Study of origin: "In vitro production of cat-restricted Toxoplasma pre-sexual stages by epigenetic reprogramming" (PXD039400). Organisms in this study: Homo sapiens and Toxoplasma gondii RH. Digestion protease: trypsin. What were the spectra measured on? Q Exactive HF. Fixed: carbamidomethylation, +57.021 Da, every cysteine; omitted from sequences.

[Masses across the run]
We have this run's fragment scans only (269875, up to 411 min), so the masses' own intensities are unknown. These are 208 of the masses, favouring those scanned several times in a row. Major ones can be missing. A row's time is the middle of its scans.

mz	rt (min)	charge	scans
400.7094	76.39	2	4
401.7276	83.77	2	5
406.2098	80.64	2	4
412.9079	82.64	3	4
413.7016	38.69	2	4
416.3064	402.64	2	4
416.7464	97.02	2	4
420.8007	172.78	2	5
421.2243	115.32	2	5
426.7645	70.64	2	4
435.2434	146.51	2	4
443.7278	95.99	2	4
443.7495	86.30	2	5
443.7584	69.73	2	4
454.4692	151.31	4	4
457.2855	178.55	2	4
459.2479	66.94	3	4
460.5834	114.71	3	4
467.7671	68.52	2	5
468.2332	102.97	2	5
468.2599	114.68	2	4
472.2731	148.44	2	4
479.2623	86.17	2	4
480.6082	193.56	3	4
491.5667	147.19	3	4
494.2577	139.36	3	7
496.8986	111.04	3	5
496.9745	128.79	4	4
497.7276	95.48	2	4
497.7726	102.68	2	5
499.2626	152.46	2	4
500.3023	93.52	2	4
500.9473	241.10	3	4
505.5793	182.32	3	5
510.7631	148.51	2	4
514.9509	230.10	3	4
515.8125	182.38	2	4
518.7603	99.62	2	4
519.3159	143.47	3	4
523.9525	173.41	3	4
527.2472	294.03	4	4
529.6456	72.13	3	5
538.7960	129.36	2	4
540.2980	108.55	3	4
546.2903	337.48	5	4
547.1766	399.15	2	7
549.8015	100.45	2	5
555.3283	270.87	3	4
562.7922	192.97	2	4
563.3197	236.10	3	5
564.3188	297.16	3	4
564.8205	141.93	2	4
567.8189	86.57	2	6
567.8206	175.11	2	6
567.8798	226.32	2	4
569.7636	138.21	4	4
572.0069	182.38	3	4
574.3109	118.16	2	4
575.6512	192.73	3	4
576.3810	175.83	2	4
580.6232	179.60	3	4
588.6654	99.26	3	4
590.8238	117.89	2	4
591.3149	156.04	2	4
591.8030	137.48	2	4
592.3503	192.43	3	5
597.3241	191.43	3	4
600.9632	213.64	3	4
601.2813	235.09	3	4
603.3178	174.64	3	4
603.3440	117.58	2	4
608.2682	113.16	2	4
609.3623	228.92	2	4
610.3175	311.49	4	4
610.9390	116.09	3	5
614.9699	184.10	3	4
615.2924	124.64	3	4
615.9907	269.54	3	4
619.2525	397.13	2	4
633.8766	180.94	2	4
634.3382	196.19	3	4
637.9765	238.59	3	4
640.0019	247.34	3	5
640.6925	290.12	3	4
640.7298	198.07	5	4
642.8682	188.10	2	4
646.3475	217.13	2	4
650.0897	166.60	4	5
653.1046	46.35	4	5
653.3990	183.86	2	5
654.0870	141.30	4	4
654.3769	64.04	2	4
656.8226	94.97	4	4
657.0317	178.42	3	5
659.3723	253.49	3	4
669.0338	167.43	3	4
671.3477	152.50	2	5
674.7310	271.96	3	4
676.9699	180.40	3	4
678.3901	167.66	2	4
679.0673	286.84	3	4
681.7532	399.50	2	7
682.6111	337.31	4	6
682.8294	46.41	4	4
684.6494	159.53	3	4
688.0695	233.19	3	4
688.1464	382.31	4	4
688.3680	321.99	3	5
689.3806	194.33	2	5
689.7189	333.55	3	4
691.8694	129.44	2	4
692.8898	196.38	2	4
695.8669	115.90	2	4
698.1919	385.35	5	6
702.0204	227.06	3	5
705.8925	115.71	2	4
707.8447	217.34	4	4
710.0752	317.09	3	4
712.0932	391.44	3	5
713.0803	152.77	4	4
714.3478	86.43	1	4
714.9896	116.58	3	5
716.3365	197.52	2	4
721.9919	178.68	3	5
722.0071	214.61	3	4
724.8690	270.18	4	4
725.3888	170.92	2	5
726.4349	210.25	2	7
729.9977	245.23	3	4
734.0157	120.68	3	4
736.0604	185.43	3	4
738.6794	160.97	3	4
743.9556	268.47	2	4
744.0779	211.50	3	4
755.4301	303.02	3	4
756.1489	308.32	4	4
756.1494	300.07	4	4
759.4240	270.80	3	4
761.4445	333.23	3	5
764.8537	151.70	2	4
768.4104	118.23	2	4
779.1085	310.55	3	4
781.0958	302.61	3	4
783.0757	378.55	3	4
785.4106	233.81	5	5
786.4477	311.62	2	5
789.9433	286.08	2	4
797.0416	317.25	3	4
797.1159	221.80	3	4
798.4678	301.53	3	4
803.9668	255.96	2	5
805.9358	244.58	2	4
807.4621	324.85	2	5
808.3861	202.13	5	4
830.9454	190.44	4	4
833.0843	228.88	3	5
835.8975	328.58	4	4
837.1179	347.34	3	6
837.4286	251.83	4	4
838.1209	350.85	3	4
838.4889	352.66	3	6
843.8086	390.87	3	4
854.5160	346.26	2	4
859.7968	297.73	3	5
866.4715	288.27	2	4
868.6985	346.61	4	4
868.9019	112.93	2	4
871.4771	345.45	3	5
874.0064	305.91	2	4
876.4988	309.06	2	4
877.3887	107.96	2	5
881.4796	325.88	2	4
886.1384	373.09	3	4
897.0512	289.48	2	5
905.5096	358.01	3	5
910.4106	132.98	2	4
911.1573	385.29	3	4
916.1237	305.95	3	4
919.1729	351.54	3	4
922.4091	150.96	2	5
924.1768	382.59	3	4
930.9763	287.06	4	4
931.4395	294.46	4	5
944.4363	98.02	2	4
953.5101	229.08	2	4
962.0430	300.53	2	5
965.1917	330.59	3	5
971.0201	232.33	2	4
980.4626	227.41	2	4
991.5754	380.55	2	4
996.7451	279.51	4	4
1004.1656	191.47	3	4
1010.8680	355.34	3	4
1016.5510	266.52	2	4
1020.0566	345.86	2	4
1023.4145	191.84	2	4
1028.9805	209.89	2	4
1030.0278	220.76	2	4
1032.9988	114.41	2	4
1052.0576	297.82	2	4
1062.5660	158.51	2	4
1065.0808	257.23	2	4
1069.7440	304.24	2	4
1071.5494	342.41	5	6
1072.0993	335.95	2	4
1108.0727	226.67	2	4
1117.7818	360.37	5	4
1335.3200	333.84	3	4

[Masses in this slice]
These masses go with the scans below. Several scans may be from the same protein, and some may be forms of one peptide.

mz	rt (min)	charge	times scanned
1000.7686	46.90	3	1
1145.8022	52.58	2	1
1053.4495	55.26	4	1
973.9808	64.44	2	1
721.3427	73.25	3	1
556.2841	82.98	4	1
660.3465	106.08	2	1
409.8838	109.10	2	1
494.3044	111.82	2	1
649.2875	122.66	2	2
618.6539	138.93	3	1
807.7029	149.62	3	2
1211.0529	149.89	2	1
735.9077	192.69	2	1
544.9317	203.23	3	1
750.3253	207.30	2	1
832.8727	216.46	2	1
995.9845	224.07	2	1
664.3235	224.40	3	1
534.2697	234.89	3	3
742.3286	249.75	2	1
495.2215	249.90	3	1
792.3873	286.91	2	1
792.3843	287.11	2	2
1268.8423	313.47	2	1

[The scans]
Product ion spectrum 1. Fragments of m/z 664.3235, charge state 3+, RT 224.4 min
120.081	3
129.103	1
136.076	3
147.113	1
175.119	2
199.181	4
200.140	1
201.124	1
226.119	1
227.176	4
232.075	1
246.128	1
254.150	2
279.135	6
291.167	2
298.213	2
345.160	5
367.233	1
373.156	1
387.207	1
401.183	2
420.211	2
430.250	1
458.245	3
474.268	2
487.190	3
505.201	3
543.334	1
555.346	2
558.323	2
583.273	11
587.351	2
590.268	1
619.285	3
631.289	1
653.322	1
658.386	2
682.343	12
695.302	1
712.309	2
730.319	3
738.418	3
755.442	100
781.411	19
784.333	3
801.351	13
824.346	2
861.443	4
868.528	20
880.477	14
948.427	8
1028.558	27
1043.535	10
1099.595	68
Putative peptide: QNFDPQAFYVVVYEGSK
Assignment confidence: 0.99
Protein: Translocation protein SEC62 (BN1205_014210, A0A0F7UQZ1, Toxoplasma gondii)
Identified fragments: immonium F 120.081, y1-H2O 129.103, immonium Y 136.076, y1 147.113, y3 291.167, b3-NH3 373.156, y4 420.211, b4-H2O 487.190, b4 505.201, y5 583.273, y6 682.343, b6-H2O 712.309, b6 730.319, y7 781.411, b7-NH3 784.333, b7 801.351, y8 880.477, b8 948.427, y9 1043.535
Further peaks fit a co-eluting peptide: LLACLPALLADR (2+, m/z 663.39): y1 175.119, b2 227.176, b3 298.213, b4 458.245, y4 474.268, y5 587.351, y6 658.386, y7 755.442, y8 868.528, y9 1028.558, y10 1099.595

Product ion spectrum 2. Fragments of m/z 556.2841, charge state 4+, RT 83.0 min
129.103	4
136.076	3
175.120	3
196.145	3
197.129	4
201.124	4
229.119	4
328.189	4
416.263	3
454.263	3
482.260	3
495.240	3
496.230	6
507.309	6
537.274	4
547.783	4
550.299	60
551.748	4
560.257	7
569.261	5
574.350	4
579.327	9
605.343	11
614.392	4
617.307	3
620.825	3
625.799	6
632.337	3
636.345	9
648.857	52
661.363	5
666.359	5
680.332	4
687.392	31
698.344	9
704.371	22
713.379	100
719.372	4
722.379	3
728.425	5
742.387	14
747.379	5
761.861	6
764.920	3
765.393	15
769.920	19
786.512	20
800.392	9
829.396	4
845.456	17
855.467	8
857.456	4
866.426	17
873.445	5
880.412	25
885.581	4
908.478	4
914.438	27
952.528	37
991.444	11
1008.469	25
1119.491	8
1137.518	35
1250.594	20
Putative peptide: AQYKPIDGVIEQDEEGRFK
Assignment confidence: 0.99
Protein: Translocation protein SEC62 (BN1205_014210, A0A0F7UQZ1, Toxoplasma gondii)
Identified fragments: y1-H2O 129.103, immonium Y 136.076, int(KPID) 454.263, int(PIDGV) 482.260, y8-NH3++ 496.230, y4 507.309, y9-H2O++ 560.257, y9++ 569.261, y10++ 625.799, y5 636.345, y6-H2O 747.379, y6 765.393, y15++ 866.426, b8 873.445, y7 880.412, y8-NH3 991.444, y8 1008.469, y9-H2O 1119.491, y9 1137.518, y10 1250.594
Further peaks fit a co-eluting peptide: QLESTRPLYYQLR (3+, m/z 556.30): y1 175.120, y3 416.263, y4 579.327, y5 742.387, y6 855.467, y7 952.528

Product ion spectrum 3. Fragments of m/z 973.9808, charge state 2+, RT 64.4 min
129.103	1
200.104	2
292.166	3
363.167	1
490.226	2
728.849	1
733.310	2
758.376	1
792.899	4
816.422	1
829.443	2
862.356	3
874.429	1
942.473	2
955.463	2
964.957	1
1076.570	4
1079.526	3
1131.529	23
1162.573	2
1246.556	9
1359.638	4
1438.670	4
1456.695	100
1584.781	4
Against scan 2, this peptide measures about 275.16 Da lighter. Moved by the same mass, divided by the ion's charge: that scan's y6 to 490.226 (y4 here), y8 to 733.310 (y6 here), y9 to 862.356 (y7 here), y15++ to 728.849 (y13++ here).
Putative peptide: AQYKPIDGVIEQDEEGR
Assignment confidence: 0.99
Protein: Translocation protein SEC62 (BN1205_014210, A0A0F7UQZ1, Toxoplasma gondii)
Identified fragments: b2 200.104, int(YK) 292.166, b3 363.167, y4 490.226, y13++ 728.849, y6 733.310, y14++ 792.899, b7 816.422, y7 862.356, y15++ 874.429, y10 1131.529, y11 1246.556, y12 1359.638, y13-H2O 1438.670, y13 1456.695, y14 1584.781

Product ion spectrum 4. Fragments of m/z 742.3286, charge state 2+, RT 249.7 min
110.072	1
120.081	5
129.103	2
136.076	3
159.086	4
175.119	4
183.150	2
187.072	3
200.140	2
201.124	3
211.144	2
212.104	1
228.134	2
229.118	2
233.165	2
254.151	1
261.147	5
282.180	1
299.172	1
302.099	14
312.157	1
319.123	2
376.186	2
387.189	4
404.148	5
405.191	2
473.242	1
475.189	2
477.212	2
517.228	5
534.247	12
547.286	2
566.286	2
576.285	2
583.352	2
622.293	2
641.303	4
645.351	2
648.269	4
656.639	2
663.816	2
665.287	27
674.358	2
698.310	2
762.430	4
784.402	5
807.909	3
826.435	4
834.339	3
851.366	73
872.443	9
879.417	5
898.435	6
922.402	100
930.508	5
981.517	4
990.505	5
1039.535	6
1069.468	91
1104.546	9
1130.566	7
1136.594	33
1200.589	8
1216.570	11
Putative peptide: GEDLFAWMMNNR
Assignment confidence: 0.99
Protein: Translocation protein SEC62 (BN1205_014210, A0A0F7UQZ1, Toxoplasma gondii)
Identified fragments: immonium F 120.081, y1 175.119, b2 187.072, int(DL-CO) 201.124, int(DL) 229.118, b3 302.099, int(DLF) 376.186, int(FAW) 405.191, y4 534.247, y5 665.287, y6-NH3 834.339, y6 851.366, y7 922.402, y8 1069.468

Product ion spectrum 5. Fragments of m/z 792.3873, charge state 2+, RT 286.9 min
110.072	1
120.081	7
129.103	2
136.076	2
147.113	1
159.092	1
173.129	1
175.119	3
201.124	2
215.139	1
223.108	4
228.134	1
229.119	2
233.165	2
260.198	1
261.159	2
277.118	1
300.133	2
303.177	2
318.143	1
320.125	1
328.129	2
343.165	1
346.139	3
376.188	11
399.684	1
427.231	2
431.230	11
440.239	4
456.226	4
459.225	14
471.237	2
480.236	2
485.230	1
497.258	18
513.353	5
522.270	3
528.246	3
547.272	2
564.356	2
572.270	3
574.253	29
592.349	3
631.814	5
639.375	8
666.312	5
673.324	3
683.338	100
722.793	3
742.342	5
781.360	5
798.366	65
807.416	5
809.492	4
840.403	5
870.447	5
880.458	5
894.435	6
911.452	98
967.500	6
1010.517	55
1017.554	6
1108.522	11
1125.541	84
Putative peptide: [Gln->pyro-Glu]-QSFLDVLDWGHQR
Assignment confidence: 0.99
Protein: Translocation protein SEC62 (BN1205_014210, A0A0F7UQZ1, Toxoplasma gondii)
Identified fragments: immonium H 110.072, immonium F 120.081, immonium W 159.092, y1 175.119, int(LD-CO) 201.124, int(LD) 229.119, int(FL-CO) 233.165, int(FL) 261.159, y2 303.177, a3 318.143, b3-H2O 328.129, b3 346.139, int(FLD) 376.188, y6++ 399.684, a4 431.230, y3 440.239, y7++ 456.226, b4 459.225, y4-NH3 480.236, y4 497.258, b5 574.253, y5-NH3 666.312, b6 673.324, y5 683.338, y6 798.366, y7-NH3 894.435, y7 911.452, y8 1010.517, y9-NH3 1108.522, y9 1125.541

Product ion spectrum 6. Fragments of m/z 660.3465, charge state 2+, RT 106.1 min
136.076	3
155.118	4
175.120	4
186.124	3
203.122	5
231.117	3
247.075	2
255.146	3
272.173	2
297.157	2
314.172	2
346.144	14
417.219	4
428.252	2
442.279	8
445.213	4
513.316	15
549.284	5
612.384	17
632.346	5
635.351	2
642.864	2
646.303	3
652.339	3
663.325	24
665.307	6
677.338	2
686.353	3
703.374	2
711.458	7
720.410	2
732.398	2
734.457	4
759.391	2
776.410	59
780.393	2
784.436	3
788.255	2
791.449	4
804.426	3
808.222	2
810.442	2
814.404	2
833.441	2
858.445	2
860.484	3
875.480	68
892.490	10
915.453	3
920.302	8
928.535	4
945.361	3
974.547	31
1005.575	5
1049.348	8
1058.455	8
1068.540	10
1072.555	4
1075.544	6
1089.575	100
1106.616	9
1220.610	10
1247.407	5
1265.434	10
Putative peptide: VMDVVLNCTIR
Assignment confidence: 0.99
Protein: Translocation protein SEC62 (BN1205_014210, A0A0F7UQZ1, Toxoplasma gondii)
Identified fragments: y1 175.120, a2 203.122, b2 231.117, int(MD) 247.075, int(DVV) 314.172, b3 346.144, a4 417.219, b4 445.213, y4 549.284, y5-NH3 646.303, y5 663.325, y6-NH3 759.391, y6 776.410, y7-NH3 858.445, y7 875.480, y8 974.547, y9-NH3 1072.555, y9 1089.575, y10 1220.610
Further peaks fit a co-eluting peptide: RLTAEDLFEAR (2+, m/z 660.85): b4 442.279, y5 635.351, b6 686.353, b9 1075.544

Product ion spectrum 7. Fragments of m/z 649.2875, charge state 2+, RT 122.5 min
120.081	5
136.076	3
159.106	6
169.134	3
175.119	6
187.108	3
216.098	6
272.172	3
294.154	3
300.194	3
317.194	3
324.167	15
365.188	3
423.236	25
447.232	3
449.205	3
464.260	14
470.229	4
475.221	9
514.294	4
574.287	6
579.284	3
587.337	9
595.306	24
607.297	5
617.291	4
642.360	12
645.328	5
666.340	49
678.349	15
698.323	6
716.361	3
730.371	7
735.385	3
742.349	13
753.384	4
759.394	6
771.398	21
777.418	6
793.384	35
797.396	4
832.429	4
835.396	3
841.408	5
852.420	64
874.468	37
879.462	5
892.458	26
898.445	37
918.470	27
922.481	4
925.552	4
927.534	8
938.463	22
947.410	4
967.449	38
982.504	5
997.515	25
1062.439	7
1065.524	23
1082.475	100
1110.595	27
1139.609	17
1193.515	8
Putative peptide: SQDDWAMFAAR
Assignment confidence: 0.99
Protein: Translocation protein SEC62 (BN1205_014210, A0A0F7UQZ1, Toxoplasma gondii)
Identified fragments: immonium F 120.081, y1 175.119, b2 216.098, y3 317.194, y4-NH3 447.232, y4 464.260, y8-H2O++ 475.221, y5 595.306, y6 666.340, y7-NH3 835.396, y7 852.420, y8 967.449, y9 1082.475, y10-NH3 1193.515
Further peaks fit a co-eluting peptide: SVHVPSGEVLPVYDVAM[Oxidation]K (3+, m/z 648.34): b2 187.108, b3 324.167, y3 365.188, b4 423.236, y5 579.284, y6 742.349, b8 793.384, y7 841.408, b9 892.458, y8 938.463

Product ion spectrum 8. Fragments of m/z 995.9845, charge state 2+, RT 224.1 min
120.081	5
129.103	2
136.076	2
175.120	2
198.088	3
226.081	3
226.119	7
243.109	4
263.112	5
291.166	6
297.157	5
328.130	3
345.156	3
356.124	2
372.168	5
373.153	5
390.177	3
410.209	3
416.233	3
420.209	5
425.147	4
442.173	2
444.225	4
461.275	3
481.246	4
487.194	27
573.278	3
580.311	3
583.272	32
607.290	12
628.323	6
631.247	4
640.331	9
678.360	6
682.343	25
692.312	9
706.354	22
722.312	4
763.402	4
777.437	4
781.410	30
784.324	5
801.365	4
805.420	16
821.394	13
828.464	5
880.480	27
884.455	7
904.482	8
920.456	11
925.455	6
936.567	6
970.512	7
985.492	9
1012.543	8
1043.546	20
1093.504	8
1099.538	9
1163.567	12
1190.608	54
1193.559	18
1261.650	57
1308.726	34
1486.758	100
The same neutral mass as scan 1, in a different charge state and at about the same time. The peaks in common include scan 1's y3, y4, y5, y6, y7, y8 and y9.
Putative peptide: QNFDPQAFYVVVYEGSK
Assignment confidence: 0.99
Protein: Translocation protein SEC62 (BN1205_014210, A0A0F7UQZ1, Toxoplasma gondii)
Identified fragments: immonium F 120.081, y1-H2O 129.103, immonium Y 136.076, b2-NH3 226.081, int(PQ) 226.119, b2 243.109, y3 291.166, int(PQA) 297.157, b3-H2O 372.168, b3-NH3 373.153, b3 390.177, int(FYV) 410.209, y4 420.209, int(PQAF) 444.225, int(YVVV) 461.275, int(AFYV) 481.246, b4-H2O 487.194, y5 583.272, int(PQAFY) 607.290, y6 682.343, int(PQAFYV) 706.354, y7-H2O 763.402, y7 781.410, b7-NH3 784.324, y8 880.480, y9 1043.546, y10 1190.608, y11 1261.650, y13 1486.758

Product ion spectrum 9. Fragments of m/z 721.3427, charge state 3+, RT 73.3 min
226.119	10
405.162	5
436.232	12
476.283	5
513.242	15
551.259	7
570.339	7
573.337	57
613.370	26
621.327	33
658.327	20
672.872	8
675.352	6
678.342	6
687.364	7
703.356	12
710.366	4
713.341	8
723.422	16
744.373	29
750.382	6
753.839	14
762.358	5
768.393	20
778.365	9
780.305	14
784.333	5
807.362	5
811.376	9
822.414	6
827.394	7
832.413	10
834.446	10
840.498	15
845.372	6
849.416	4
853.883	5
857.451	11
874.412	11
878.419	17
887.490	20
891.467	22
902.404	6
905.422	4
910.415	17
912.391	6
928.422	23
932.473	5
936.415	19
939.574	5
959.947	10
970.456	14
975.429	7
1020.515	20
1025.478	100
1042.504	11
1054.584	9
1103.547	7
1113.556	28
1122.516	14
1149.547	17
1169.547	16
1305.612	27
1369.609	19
Putative peptide: GSVVLAEHSDM[Oxidation]EGNFPTVTR
Assignment confidence: 0.90
Protein: Putative vesicle-associated membrane protein (BN1205_025150, B9Q5D6, Toxoplasma gondii)
Identified fragments: b3-H2O 226.119, y4 476.283, y5 573.337, y13++ 753.839, y7 834.446, y15-NH3++ 845.372, y15++ 853.883, y16-CH4SO++ 878.419, y8 891.467, y16++ 910.415, y17++ 959.947, y9 1020.515, y10-CH4SO 1103.547, y10-H2O 1149.547, y12-CH4SO 1305.612, y12 1369.609

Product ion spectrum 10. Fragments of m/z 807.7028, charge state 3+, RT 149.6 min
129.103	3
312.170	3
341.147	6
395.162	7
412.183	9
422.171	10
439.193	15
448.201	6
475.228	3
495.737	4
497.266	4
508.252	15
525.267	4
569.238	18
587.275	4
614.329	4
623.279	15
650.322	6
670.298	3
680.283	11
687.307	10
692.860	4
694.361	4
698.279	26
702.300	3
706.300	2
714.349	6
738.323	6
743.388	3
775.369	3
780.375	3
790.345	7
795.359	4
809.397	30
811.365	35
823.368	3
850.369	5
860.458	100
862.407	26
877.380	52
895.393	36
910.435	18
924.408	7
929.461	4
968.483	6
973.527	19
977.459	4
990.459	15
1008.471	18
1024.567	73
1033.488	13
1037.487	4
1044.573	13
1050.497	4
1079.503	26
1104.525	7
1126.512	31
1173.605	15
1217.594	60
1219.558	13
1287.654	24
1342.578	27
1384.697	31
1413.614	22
Putative peptide: HADALDGQSLASETDVIEFCDK
Assignment confidence: 0.99
Protein: Translocation protein SEC62 (BN1205_014210, A0A0F7UQZ1, Toxoplasma gondii)
Identified fragments: y1-H2O 129.103, b4 395.162, y3 422.171, b9-H2O++ 439.193, b9++ 448.201, b10-H2O++ 495.737, b5 508.252, y4 569.238, b6 623.279, y5-H2O 680.283, y5 698.279, b8-H2O 790.345, y6 811.365, b17++ 862.407, b9-H2O 877.380, b9 895.393, y7 910.435, b10-H2O 990.459, b10 1008.471, b11 1079.503, y9 1126.512, y11 1342.578, y12 1413.614
Further peaks fit a co-eluting peptide: MVPNEALPLTECLK (2+, m/z 807.92): y5 650.322, y7 860.458, y9 1044.573, y11 1287.654

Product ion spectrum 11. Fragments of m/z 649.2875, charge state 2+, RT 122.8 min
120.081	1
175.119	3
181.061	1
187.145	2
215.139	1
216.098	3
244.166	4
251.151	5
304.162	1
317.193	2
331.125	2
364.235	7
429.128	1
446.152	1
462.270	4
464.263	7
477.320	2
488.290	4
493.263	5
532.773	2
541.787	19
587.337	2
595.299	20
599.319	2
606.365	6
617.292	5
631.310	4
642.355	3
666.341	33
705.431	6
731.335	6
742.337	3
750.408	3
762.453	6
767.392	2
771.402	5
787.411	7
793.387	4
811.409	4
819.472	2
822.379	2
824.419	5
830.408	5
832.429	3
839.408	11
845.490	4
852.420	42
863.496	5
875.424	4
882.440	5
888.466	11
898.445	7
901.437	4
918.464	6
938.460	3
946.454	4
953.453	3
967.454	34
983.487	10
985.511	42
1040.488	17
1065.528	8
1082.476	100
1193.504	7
Same precursor as scan 7 and at about the same time. Recurring here: that scan's y1, y3, y4, y5, y6, y7, y8 and y9.
Putative peptide: SQDDWAMFAAR
Assignment confidence: 0.99
Protein: Translocation protein SEC62 (BN1205_014210, A0A0F7UQZ1, Toxoplasma gondii)
Identified fragments: immonium F 120.081, y1 175.119, b2 216.098, y3 317.193, b3 331.125, b4-NH3 429.128, b4 446.152, y4 464.263, y5 595.299, y6 666.341, y7 852.420, y8 967.454, y9 1082.476, y10-NH3 1193.504
Further peaks fit a co-eluting peptide: LHIIEVGTPPTGNQPFPK (3+, m/z 649.03): y2 244.166, b2 251.151, b3 364.235, b4 477.320, y4 488.290, b5 606.365, b6 705.431, b7 762.453, y7 787.411, b8 863.496, y9 985.511

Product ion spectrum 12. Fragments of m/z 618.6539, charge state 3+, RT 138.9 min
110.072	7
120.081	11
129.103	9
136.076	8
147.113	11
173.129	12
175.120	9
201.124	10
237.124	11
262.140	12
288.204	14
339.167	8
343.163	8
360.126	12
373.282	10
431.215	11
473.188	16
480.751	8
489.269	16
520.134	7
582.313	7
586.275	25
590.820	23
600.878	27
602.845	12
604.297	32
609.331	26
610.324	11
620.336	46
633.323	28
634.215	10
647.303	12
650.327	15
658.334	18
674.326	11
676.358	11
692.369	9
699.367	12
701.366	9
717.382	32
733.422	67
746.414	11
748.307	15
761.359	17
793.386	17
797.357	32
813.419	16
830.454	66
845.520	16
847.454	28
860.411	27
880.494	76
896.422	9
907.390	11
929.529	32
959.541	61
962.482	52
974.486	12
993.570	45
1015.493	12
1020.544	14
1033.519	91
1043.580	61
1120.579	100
Putative peptide: M[Oxidation]QIDGIHNVLIDNIDK
Assignment confidence: 0.99
Protein: Putative vesicle-associated membrane protein (BN1205_025150, B9Q5D6, Toxoplasma gondii)
Identified fragments: immonium H 110.072, y1-H2O 129.103, y1 147.113, y2 262.140, int(IDN) 343.163, y4 489.269, y10-NH3++ 582.313, y5-H2O 586.275, y10++ 590.820, y5 604.297, b6-CH4SO 610.324, b6 674.326, y6-H2O 699.367, y6 717.382, y7 830.454, y8 929.529, y9 1043.580

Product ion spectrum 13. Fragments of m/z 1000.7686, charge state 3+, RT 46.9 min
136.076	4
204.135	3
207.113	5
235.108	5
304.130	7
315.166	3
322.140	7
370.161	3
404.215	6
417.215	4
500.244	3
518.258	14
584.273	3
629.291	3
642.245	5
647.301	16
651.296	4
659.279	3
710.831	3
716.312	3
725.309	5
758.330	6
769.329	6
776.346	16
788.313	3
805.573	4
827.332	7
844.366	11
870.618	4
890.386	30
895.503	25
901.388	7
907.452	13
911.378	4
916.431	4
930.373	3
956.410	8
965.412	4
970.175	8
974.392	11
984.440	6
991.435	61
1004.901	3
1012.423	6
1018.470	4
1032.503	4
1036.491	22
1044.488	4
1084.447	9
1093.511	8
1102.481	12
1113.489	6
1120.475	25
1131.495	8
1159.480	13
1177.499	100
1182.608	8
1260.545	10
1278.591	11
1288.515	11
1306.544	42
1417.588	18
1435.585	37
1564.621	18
Putative peptide: YASITDKQEGGQGTEEEGETNEENAEGK
Assignment confidence: 0.99
Protein: Translocation protein SEC62 (BN1205_014210, A0A0F7UQZ1, Toxoplasma gondii)
Identified fragments: immonium Y 136.076, y2 204.135, a2 207.113, b2 235.108, b3-H2O 304.130, y3-H2O 315.166, b3 322.140, y4 404.215, b4-H2O 417.215, y5-H2O 500.244, y5 518.258, y6-H2O 629.291, y6 647.301, b6 651.296, y7-H2O 758.330, y7 776.346, y8 890.386, b8 907.452, y9 991.435, b9 1036.491, b10 1093.511, y10 1120.475, y11-H2O 1159.480, y11 1177.499, b12 1278.591, y12 1306.544, y13 1435.585, y14 1564.621

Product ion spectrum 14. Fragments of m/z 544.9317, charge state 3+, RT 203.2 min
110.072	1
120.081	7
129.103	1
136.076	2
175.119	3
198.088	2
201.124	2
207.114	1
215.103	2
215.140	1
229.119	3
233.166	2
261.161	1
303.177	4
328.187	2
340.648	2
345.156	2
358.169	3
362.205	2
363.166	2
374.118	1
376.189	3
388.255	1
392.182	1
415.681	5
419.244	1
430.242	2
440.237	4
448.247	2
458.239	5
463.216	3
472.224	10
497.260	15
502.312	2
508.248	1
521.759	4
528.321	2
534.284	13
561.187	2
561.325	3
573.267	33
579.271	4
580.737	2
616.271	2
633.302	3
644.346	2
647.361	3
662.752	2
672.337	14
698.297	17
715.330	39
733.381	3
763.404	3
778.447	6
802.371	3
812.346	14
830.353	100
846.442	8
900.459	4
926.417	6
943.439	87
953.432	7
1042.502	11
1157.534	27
Relative to scan 5, the neutral mass is about 49.01 Da heavier. Shared peaks include that scan's y1, y2, y3 and y4.
Putative peptide: QSFLDVLDW[Dioxidation]GHQR
Assignment confidence: 0.90
Protein: Translocation protein SEC62 (BN1205_014210, A0A0F7UQZ1, Toxoplasma gondii)
Identified fragments: immonium H 110.072, immonium F 120.081, y1 175.119, b2-H2O 198.088, int(LD-CO) 201.124, int(DV) 215.103, int(LD) 229.119, int(FL-CO) 233.166, int(FL) 261.161, y2 303.177, int(LDV) 328.187, b3-H2O 345.156, y5++ 358.169, b3 363.166, int(FLD) 376.189, y6++ 415.681, y3 440.237, b4-H2O 458.239, y7-H2O++ 463.216, y7++ 472.224, y4 497.260, y8++ 521.759, b5-H2O 573.267, y9++ 579.271, b6-H2O 672.337, y5-NH3 698.297, y5 715.330, y6-H2O 812.346, y6 830.353, y7-NH3 926.417, y7 943.439, y8 1042.502, y9 1157.534

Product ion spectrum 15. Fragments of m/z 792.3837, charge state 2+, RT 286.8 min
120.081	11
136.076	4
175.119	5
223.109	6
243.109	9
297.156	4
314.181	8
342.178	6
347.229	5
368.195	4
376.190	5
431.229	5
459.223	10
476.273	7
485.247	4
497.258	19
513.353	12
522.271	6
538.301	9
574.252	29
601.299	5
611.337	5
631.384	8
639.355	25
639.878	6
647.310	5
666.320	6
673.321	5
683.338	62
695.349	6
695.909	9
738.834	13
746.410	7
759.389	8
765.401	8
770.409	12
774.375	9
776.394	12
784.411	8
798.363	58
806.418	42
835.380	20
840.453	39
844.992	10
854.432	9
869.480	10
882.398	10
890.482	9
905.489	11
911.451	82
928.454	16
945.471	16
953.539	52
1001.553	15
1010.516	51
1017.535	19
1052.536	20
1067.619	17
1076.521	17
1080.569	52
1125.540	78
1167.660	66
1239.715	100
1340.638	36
Same precursor as scan 5 and at about the same time. The peaks in common include that scan's b6, y1, y4, y5, y6, y7, y8 and y9.
Putative peptide: [Gln->pyro-Glu]-QSFLDVLDWGHQR
Assignment confidence: 0.99
Protein: Translocation protein SEC62 (BN1205_014210, A0A0F7UQZ1, Toxoplasma gondii)
Identified fragments: immonium F 120.081, y1 175.119, int(FLD) 376.190, a4 431.229, b4 459.223, y4 497.258, b5 574.252, y5-NH3 666.320, b6 673.321, y5 683.338, y6 798.363, y7 911.451, y8 1010.516, y9 1125.540

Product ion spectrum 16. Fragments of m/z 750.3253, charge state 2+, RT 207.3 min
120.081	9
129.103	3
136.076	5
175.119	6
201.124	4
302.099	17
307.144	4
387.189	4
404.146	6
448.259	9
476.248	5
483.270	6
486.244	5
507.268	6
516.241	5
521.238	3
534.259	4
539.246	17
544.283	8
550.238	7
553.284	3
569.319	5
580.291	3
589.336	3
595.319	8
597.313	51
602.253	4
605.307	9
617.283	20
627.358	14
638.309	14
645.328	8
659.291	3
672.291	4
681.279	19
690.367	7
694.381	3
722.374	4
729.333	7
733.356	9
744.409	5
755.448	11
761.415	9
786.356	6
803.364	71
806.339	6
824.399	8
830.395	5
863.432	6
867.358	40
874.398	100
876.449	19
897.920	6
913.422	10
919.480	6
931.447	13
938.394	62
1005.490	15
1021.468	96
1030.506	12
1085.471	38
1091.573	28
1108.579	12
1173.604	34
Against scan 4, this peptide measures about 15.99 Da heavier. The peaks in common include that scan's b3 and y1. Moved by the same mass: scan 4's y4 to 550.238, y5 to 681.279, y6 to 867.358, y7 to 938.394, y8 to 1085.471.
Putative peptide: GEDLFAWMM[Oxidation]NNR
Assignment confidence: 0.98
Protein: Translocation protein SEC62 (BN1205_014210, A0A0F7UQZ1, Toxoplasma gondii)
Identified fragments: immonium F 120.081, y1 175.119, b3 302.099, y4-CH4SO 486.244, y4 550.238, y5-CH4SO 617.283, y5 681.279, y6-CH4SO 803.364, y6 867.358, y7-CH4SO 874.398, y7 938.394, y8-CH4SO 1021.468, y8 1085.471

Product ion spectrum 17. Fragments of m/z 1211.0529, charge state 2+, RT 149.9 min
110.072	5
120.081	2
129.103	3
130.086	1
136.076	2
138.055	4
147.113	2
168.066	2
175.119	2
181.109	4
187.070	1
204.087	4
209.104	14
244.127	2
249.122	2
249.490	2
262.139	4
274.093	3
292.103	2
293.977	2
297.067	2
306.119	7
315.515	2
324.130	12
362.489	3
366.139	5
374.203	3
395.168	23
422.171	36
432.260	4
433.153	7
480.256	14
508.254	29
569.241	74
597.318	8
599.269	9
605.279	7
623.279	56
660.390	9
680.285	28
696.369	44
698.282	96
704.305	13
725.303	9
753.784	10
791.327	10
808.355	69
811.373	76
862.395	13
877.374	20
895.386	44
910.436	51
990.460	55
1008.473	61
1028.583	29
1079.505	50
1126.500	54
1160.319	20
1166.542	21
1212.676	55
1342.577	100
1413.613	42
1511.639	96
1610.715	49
The same neutral mass as scan 10, in a different charge state and at about the same time. Shared peaks include that scan's y3, y4, y5, y6, y7, y9, y11 and y12.
Putative peptide: HADALDGQSLASETDVIEFCDK
Assignment confidence: 0.99
Protein: Translocation protein SEC62 (BN1205_014210, A0A0F7UQZ1, Toxoplasma gondii)
Identified fragments: immonium H 110.072, immonium F 120.081, y1-H2O 129.103, y1-NH3 130.086, y1 147.113, a2 181.109, int(AD) 187.070, b2 209.104, y2-H2O 244.127, y2 262.139, b3-H2O 306.119, b3 324.130, b4 395.168, y3 422.171, int(SETD) 433.153, a5 480.256, b5 508.254, y4 569.241, b6-H2O 605.279, b6 623.279, y5 698.282, b8-NH3 791.327, b8 808.355, y6 811.373, b17++ 862.395, b9-H2O 877.374, b9 895.386, y7 910.436, b10-H2O 990.460, b10 1008.473, b11 1079.505, y9 1126.500, b12 1166.542, y11 1342.577, y12 1413.613, b15 1511.639, b16 1610.715

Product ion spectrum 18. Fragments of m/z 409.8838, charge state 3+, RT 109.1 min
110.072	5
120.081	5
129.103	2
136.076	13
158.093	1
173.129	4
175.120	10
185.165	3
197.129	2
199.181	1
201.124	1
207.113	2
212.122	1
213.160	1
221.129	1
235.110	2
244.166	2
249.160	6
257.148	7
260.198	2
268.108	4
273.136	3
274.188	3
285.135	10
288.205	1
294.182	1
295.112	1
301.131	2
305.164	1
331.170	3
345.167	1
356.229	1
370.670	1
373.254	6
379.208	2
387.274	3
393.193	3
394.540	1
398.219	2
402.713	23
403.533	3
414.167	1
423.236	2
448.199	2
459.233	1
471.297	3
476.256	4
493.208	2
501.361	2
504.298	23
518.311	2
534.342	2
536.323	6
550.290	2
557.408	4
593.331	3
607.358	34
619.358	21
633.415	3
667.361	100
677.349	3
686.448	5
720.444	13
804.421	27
Putative peptide: YIFHYMVVR
Assignment confidence: 0.99
Protein: Putative vesicle-associated membrane protein (BN1205_025150, B9Q5D6, Toxoplasma gondii)
Identified fragments: immonium H 110.072, immonium F 120.081, immonium Y 136.076, y1-NH3 158.093, y1 175.120, a2 249.160, int(HY-CO) 273.136, y2 274.188, int(FH) 285.135, int(YM) 295.112, int(HY) 301.131, y3-NH3 356.229, y3 373.254, int(IFH) 398.219, y6++ 402.713, int(FHY) 448.199, y4 504.298, y5 667.361, y6 804.421

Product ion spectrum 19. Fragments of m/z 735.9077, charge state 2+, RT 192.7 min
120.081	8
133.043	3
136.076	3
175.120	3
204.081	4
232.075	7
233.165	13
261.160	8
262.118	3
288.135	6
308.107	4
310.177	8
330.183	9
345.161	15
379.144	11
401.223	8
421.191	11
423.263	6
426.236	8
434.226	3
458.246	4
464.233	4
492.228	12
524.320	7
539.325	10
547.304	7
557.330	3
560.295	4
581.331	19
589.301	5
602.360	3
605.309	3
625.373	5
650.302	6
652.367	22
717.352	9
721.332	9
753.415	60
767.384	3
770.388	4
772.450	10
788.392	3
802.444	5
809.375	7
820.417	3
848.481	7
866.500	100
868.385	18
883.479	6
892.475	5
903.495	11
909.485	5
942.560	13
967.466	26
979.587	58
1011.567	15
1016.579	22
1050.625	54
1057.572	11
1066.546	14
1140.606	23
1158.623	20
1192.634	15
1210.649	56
Putative peptide: IFCAILTAGTLYK
Assignment confidence: 0.99
Protein: Translocation protein SEC62 (BN1205_014210, A0A0F7UQZ1, Toxoplasma gondii)
Identified fragments: immonium F 120.081, immonium C(cam) 133.043, immonium Y 136.076, int(CA-CO) 204.081, int(CA) 232.075, a2 233.165, b2 261.160, int(FC) 308.107, y2 310.177, int(CAI) 345.161, int(FCA) 379.144, b3 421.191, y3 423.263, int(CAIL) 458.246, a4 464.233, b4 492.228, y5 581.331, b5 605.309, y6 652.367, y7 753.415, y8-H2O 848.481, y8 866.500, y9 979.587, y10 1050.625, y11-H2O 1192.634, y11 1210.649

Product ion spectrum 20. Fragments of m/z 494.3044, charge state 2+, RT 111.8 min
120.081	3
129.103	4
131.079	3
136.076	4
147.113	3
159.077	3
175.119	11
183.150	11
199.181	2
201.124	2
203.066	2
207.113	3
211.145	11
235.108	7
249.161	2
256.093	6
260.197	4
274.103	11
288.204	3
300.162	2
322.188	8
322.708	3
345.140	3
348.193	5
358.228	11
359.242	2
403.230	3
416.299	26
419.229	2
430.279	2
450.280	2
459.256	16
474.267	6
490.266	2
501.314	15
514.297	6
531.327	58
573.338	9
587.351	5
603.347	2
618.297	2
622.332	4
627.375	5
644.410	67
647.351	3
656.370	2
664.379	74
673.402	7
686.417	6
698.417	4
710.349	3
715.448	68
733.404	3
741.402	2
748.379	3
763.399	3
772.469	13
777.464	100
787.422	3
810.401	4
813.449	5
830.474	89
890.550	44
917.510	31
Putative peptide: PLIYALAAR
Assignment confidence: 0.99
Protein: Putative vesicle-associated membrane protein (BN1205_025150, B9Q5D6, Toxoplasma gondii)
Identified fragments: immonium Y 136.076, y1 175.119, a2 183.150, b2 211.145, int(IYA) 348.193, int(YALA) 419.229, y4 430.279, y5 501.314, y6-NH3 647.351, y6 664.379, y7 777.464, y8 890.550

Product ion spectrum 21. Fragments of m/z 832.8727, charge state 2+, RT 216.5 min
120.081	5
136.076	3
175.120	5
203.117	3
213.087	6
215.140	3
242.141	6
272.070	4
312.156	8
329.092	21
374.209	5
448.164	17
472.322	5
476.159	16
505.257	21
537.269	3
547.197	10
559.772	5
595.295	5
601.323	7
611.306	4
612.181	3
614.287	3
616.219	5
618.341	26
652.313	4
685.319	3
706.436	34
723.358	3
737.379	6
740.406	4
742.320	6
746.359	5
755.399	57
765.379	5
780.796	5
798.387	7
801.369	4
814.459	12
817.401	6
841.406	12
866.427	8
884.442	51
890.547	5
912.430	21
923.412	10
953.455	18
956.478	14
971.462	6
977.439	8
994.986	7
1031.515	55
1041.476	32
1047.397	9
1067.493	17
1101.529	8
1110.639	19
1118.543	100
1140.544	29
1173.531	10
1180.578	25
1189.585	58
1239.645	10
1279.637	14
Putative peptide: [Gln->pyro-Glu]-QCGFASFEHLMQAR
Assignment confidence: 0.99
Protein: Translocation protein SEC62 (BN1205_014210, A0A0F7UQZ1, Toxoplasma gondii)
Identified fragments: immonium F 120.081, y1 175.120, b2 272.070, b3 329.092, a4 448.164, b4 476.159, y4 505.257, b5 547.197, y9++ 559.772, y10++ 595.295, b6-H2O 616.219, y5 618.341, y6 755.399, y7-H2O 866.427, y7 884.442, y8 1031.515, b9 1047.397, y9 1118.543, y10 1189.585

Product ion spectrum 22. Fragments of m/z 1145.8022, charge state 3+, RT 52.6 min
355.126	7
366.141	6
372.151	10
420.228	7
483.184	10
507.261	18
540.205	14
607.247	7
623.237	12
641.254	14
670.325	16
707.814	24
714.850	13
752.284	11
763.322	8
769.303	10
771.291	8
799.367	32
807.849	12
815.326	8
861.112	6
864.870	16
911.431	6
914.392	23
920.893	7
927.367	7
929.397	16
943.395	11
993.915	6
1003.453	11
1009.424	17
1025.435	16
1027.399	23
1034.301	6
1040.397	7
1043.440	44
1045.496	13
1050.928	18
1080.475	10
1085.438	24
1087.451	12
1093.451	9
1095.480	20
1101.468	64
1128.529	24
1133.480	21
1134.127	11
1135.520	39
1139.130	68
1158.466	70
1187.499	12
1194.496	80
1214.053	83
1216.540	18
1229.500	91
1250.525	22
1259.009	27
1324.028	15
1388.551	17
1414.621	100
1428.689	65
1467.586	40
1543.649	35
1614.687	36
Putative peptide: QEGGQGTEEEGETNEENAEGKADEDEYSCLK as its M+3 isotope
Assignment confidence: 0.90
Runners-up: QEGGQGTEEEGETN[Deamidated]EENAEGKADEDEYSCLK as its M+2 isotope - 0.10
Protein: Translocation protein SEC62 (BN1205_014210, A0A0F7UQZ1, Toxoplasma gondii)
Identified fragments under the best match: b4-NH3 355.126, b4 372.151, y3 420.228, b5-NH3 483.184, y4 507.261, b6-NH3 540.205, b7-NH3 641.254, y5 670.325, y12++ 707.814, y13-H2O++ 763.322, b8-H2O 769.303, y6 799.367, y14++ 807.849, y15++ 864.870, y7 914.392, y16-NH3++ 920.893, y16++ 929.397, y17++ 993.915, y8-H2O 1025.435, b10-H2O 1027.399, y8 1043.440, y18++ 1050.928, b21-H2O++ 1093.451, y19++ 1101.468, p-NH3+++ 1139.130, y9 1158.466, y21++ 1194.496, y10 1229.500, y22++ 1259.009, y12 1414.621, y13 1543.649, y14 1614.687

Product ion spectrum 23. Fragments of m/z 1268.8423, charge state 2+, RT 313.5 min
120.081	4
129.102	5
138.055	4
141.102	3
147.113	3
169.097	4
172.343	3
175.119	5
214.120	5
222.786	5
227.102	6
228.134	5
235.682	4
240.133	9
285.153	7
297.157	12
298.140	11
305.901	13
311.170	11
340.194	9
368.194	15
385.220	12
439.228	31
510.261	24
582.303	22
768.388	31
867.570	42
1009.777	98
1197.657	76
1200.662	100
Putative peptide: none found

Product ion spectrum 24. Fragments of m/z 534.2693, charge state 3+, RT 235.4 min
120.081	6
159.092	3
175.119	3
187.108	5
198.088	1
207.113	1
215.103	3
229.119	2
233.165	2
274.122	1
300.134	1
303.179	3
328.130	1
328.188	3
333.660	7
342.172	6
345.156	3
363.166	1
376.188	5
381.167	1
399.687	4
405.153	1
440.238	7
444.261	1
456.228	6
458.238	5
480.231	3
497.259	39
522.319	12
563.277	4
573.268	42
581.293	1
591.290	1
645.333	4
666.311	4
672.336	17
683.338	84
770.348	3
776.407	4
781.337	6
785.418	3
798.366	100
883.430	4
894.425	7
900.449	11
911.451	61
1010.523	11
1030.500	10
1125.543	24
Relative to scan 5, this peptide measures about 17.03 Da heavier. The peaks in common include that scan's y4, y5, y6, y6++, y7, y7++, y8 and y9. Shifted by that mass: scan 5's b3 to 363.166.
Putative peptide: QSFLDVLDWGHQR
Assignment confidence: 0.99
Protein: Translocation protein SEC62 (BN1205_014210, A0A0F7UQZ1, Toxoplasma gondii)
Identified fragments: immonium F 120.081, immonium W 159.092, y1 175.119, int(DV-CO) 187.108, b2-H2O 198.088, int(DV) 215.103, int(LD) 229.119, y2 303.179, int(LDV) 328.188, y5-NH3++ 333.660, y5++ 342.172, b3-H2O 345.156, b3 363.166, int(FLD) 376.188, int(WGH) 381.167, y6++ 399.687, y3 440.238, y7++ 456.228, b4-H2O 458.238, y4-NH3 480.231, y4 497.259, y9++ 563.277, b5-H2O 573.268, y5-NH3 666.311, b6-H2O 672.336, y5 683.338, y6-NH3 781.337, b7-H2O 785.418, y6 798.366, y7-NH3 894.425, b8-H2O 900.449, y7 911.451, y8 1010.523, y9 1125.543

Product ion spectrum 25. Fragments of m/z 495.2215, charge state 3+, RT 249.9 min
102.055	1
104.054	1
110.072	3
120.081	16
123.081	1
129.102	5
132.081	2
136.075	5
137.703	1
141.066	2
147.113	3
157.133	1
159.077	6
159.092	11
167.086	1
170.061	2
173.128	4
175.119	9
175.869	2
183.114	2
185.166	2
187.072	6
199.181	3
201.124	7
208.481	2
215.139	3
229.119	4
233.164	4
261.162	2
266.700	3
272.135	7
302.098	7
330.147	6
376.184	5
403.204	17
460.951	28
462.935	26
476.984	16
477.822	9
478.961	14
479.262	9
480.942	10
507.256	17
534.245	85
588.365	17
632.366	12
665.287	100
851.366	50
Same neutral mass as scan 4, in a different charge state and at about the same time. The peaks in common include scan 4's b2, b3, y1, y4, y5 and y6.
Putative peptide: GEDLFAWMMNNR
Assignment confidence: 0.99
Protein: Translocation protein SEC62 (BN1205_014210, A0A0F7UQZ1, Toxoplasma gondii)
Identified fragments: immonium E 102.055, immonium M 104.054, immonium F 120.081, a2 159.077, immonium W 159.092, y1 175.119, b2 187.072, int(DL-CO) 201.124, int(DL) 229.119, int(LF-CO) 233.164, int(LF) 261.162, y2-NH3 272.135, b3 302.098, int(DLF) 376.184, y3 403.204, y4 534.245, y5 665.287, y6 851.366

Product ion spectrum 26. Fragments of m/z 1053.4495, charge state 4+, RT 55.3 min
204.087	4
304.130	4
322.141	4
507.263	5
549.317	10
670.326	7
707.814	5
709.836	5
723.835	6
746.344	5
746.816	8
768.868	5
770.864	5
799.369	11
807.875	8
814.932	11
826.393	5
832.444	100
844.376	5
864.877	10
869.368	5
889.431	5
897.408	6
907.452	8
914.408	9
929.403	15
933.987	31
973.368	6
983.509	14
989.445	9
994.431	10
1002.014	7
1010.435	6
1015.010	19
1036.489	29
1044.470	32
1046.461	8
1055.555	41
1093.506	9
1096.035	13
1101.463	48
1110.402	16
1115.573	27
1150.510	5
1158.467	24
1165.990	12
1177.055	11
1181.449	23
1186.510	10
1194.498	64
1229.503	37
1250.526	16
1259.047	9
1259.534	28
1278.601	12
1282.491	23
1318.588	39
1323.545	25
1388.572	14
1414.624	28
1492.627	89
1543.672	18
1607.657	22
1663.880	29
Against scan 13, the neutral mass is about 1210.48 Da heavier. The peaks in common include that scan's b3, b8, b9 and b12. Moved by the same mass: that scan's y2 to 1414.624 (y12 here).
Putative peptide: YASITDKQEGGQGTEEEGETNEENAEGKADEDEYSCLK
Assignment confidence: 0.99
Protein: Translocation protein SEC62 (BN1205_014210, A0A0F7UQZ1, Toxoplasma gondii)
Identified fragments: b3-H2O 304.130, b3 322.141, y4 507.263, y5 670.326, y12++ 707.814, b14-H2O++ 709.836, y6 799.369, y15++ 864.877, b8 907.452, y16++ 929.403, b9 1036.489, y19++ 1101.463, y9 1158.467, y20++ 1165.990, y21++ 1194.498, y10 1229.503, y34+++ 1259.534, b12 1278.601, b13-NH3 1318.588, y23++ 1323.545, y12 1414.624, y13 1543.672

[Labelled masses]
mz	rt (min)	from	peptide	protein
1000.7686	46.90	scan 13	YASITDKQEGGQGTEEEGETNEENAEGK	Translocation protein SEC62 (A0A0F7UQZ1)
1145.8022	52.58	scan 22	QEGGQGTEEEGETNEENAEGKADEDEYSCLK as its M+3 isotope	Translocation protein SEC62 (A0A0F7UQZ1)
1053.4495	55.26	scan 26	YASITDKQEGGQGTEEEGETNEENAEGKADEDEYSCLK	Translocation protein SEC62 (A0A0F7UQZ1)
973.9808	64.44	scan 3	AQYKPIDGVIEQDEEGR	Translocation protein SEC62 (A0A0F7UQZ1)
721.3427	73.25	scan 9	GSVVLAEHSDM[Oxidation]EGNFPTVTR	Putative vesicle-associated membrane protein (B9Q5D6)
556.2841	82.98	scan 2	AQYKPIDGVIEQDEEGRFK	Translocation protein SEC62 (A0A0F7UQZ1)
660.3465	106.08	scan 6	VMDVVLNCTIR	Translocation protein SEC62 (A0A0F7UQZ1)
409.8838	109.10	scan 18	YIFHYMVVR	Putative vesicle-associated membrane protein (B9Q5D6)
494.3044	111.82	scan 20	PLIYALAAR	Putative vesicle-associated membrane protein (B9Q5D6)
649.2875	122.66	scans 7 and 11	SQDDWAMFAAR	Translocation protein SEC62 (A0A0F7UQZ1)
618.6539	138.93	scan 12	M[Oxidation]QIDGIHNVLIDNIDK	Putative vesicle-associated membrane protein (B9Q5D6)
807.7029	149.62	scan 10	HADALDGQSLASETDVIEFCDK	Translocation protein SEC62 (A0A0F7UQZ1)
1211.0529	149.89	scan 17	HADALDGQSLASETDVIEFCDK	Translocation protein SEC62 (A0A0F7UQZ1)
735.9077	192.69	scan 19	IFCAILTAGTLYK	Translocation protein SEC62 (A0A0F7UQZ1)
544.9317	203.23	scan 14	QSFLDVLDW[Dioxidation]GHQR	Translocation protein SEC62 (A0A0F7UQZ1)
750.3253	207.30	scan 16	GEDLFAWMM[Oxidation]NNR	Translocation protein SEC62 (A0A0F7UQZ1)
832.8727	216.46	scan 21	[Gln->pyro-Glu]-QCGFASFEHLMQAR	Translocation protein SEC62 (A0A0F7UQZ1)
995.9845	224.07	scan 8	QNFDPQAFYVVVYEGSK	Translocation protein SEC62 (A0A0F7UQZ1)
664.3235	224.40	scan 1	QNFDPQAFYVVVYEGSK	Translocation protein SEC62 (A0A0F7UQZ1)
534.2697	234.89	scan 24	QSFLDVLDWGHQR	Translocation protein SEC62 (A0A0F7UQZ1)
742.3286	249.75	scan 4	GEDLFAWMMNNR	Translocation protein SEC62 (A0A0F7UQZ1)
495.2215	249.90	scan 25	GEDLFAWMMNNR	Translocation protein SEC62 (A0A0F7UQZ1)
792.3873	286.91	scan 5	[Gln->pyro-Glu]-QSFLDVLDWGHQR	Translocation protein SEC62 (A0A0F7UQZ1)
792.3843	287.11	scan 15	[Gln->pyro-Glu]-QSFLDVLDWGHQR	Translocation protein SEC62 (A0A0F7UQZ1)
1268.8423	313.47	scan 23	unknown	-

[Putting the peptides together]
- Scans 1, 2, 3, 4, 5, 6, 7, 8, 10, 11, 13, 14, 15, 16, 17, 19, 21, 22, 24, 25 and 26: 13 peptides of Translocation protein SEC62 (BN1205_014210, A0A0F7UQZ1, Toxoplasma gondii). These scans cover residues 17-27, 44-55, 62-83, 93-111, 125-141, 230-253, 269-281 and 292-343 of its 390 residues.
- Scans 9, 12, 18 and 20: 4 peptides of Putative vesicle-associated membrane protein (BN1205_025150, B9Q5D6, Toxoplasma gondii). These scans cover residues 2-30, 51-59 and 132-147 of its 221 residues.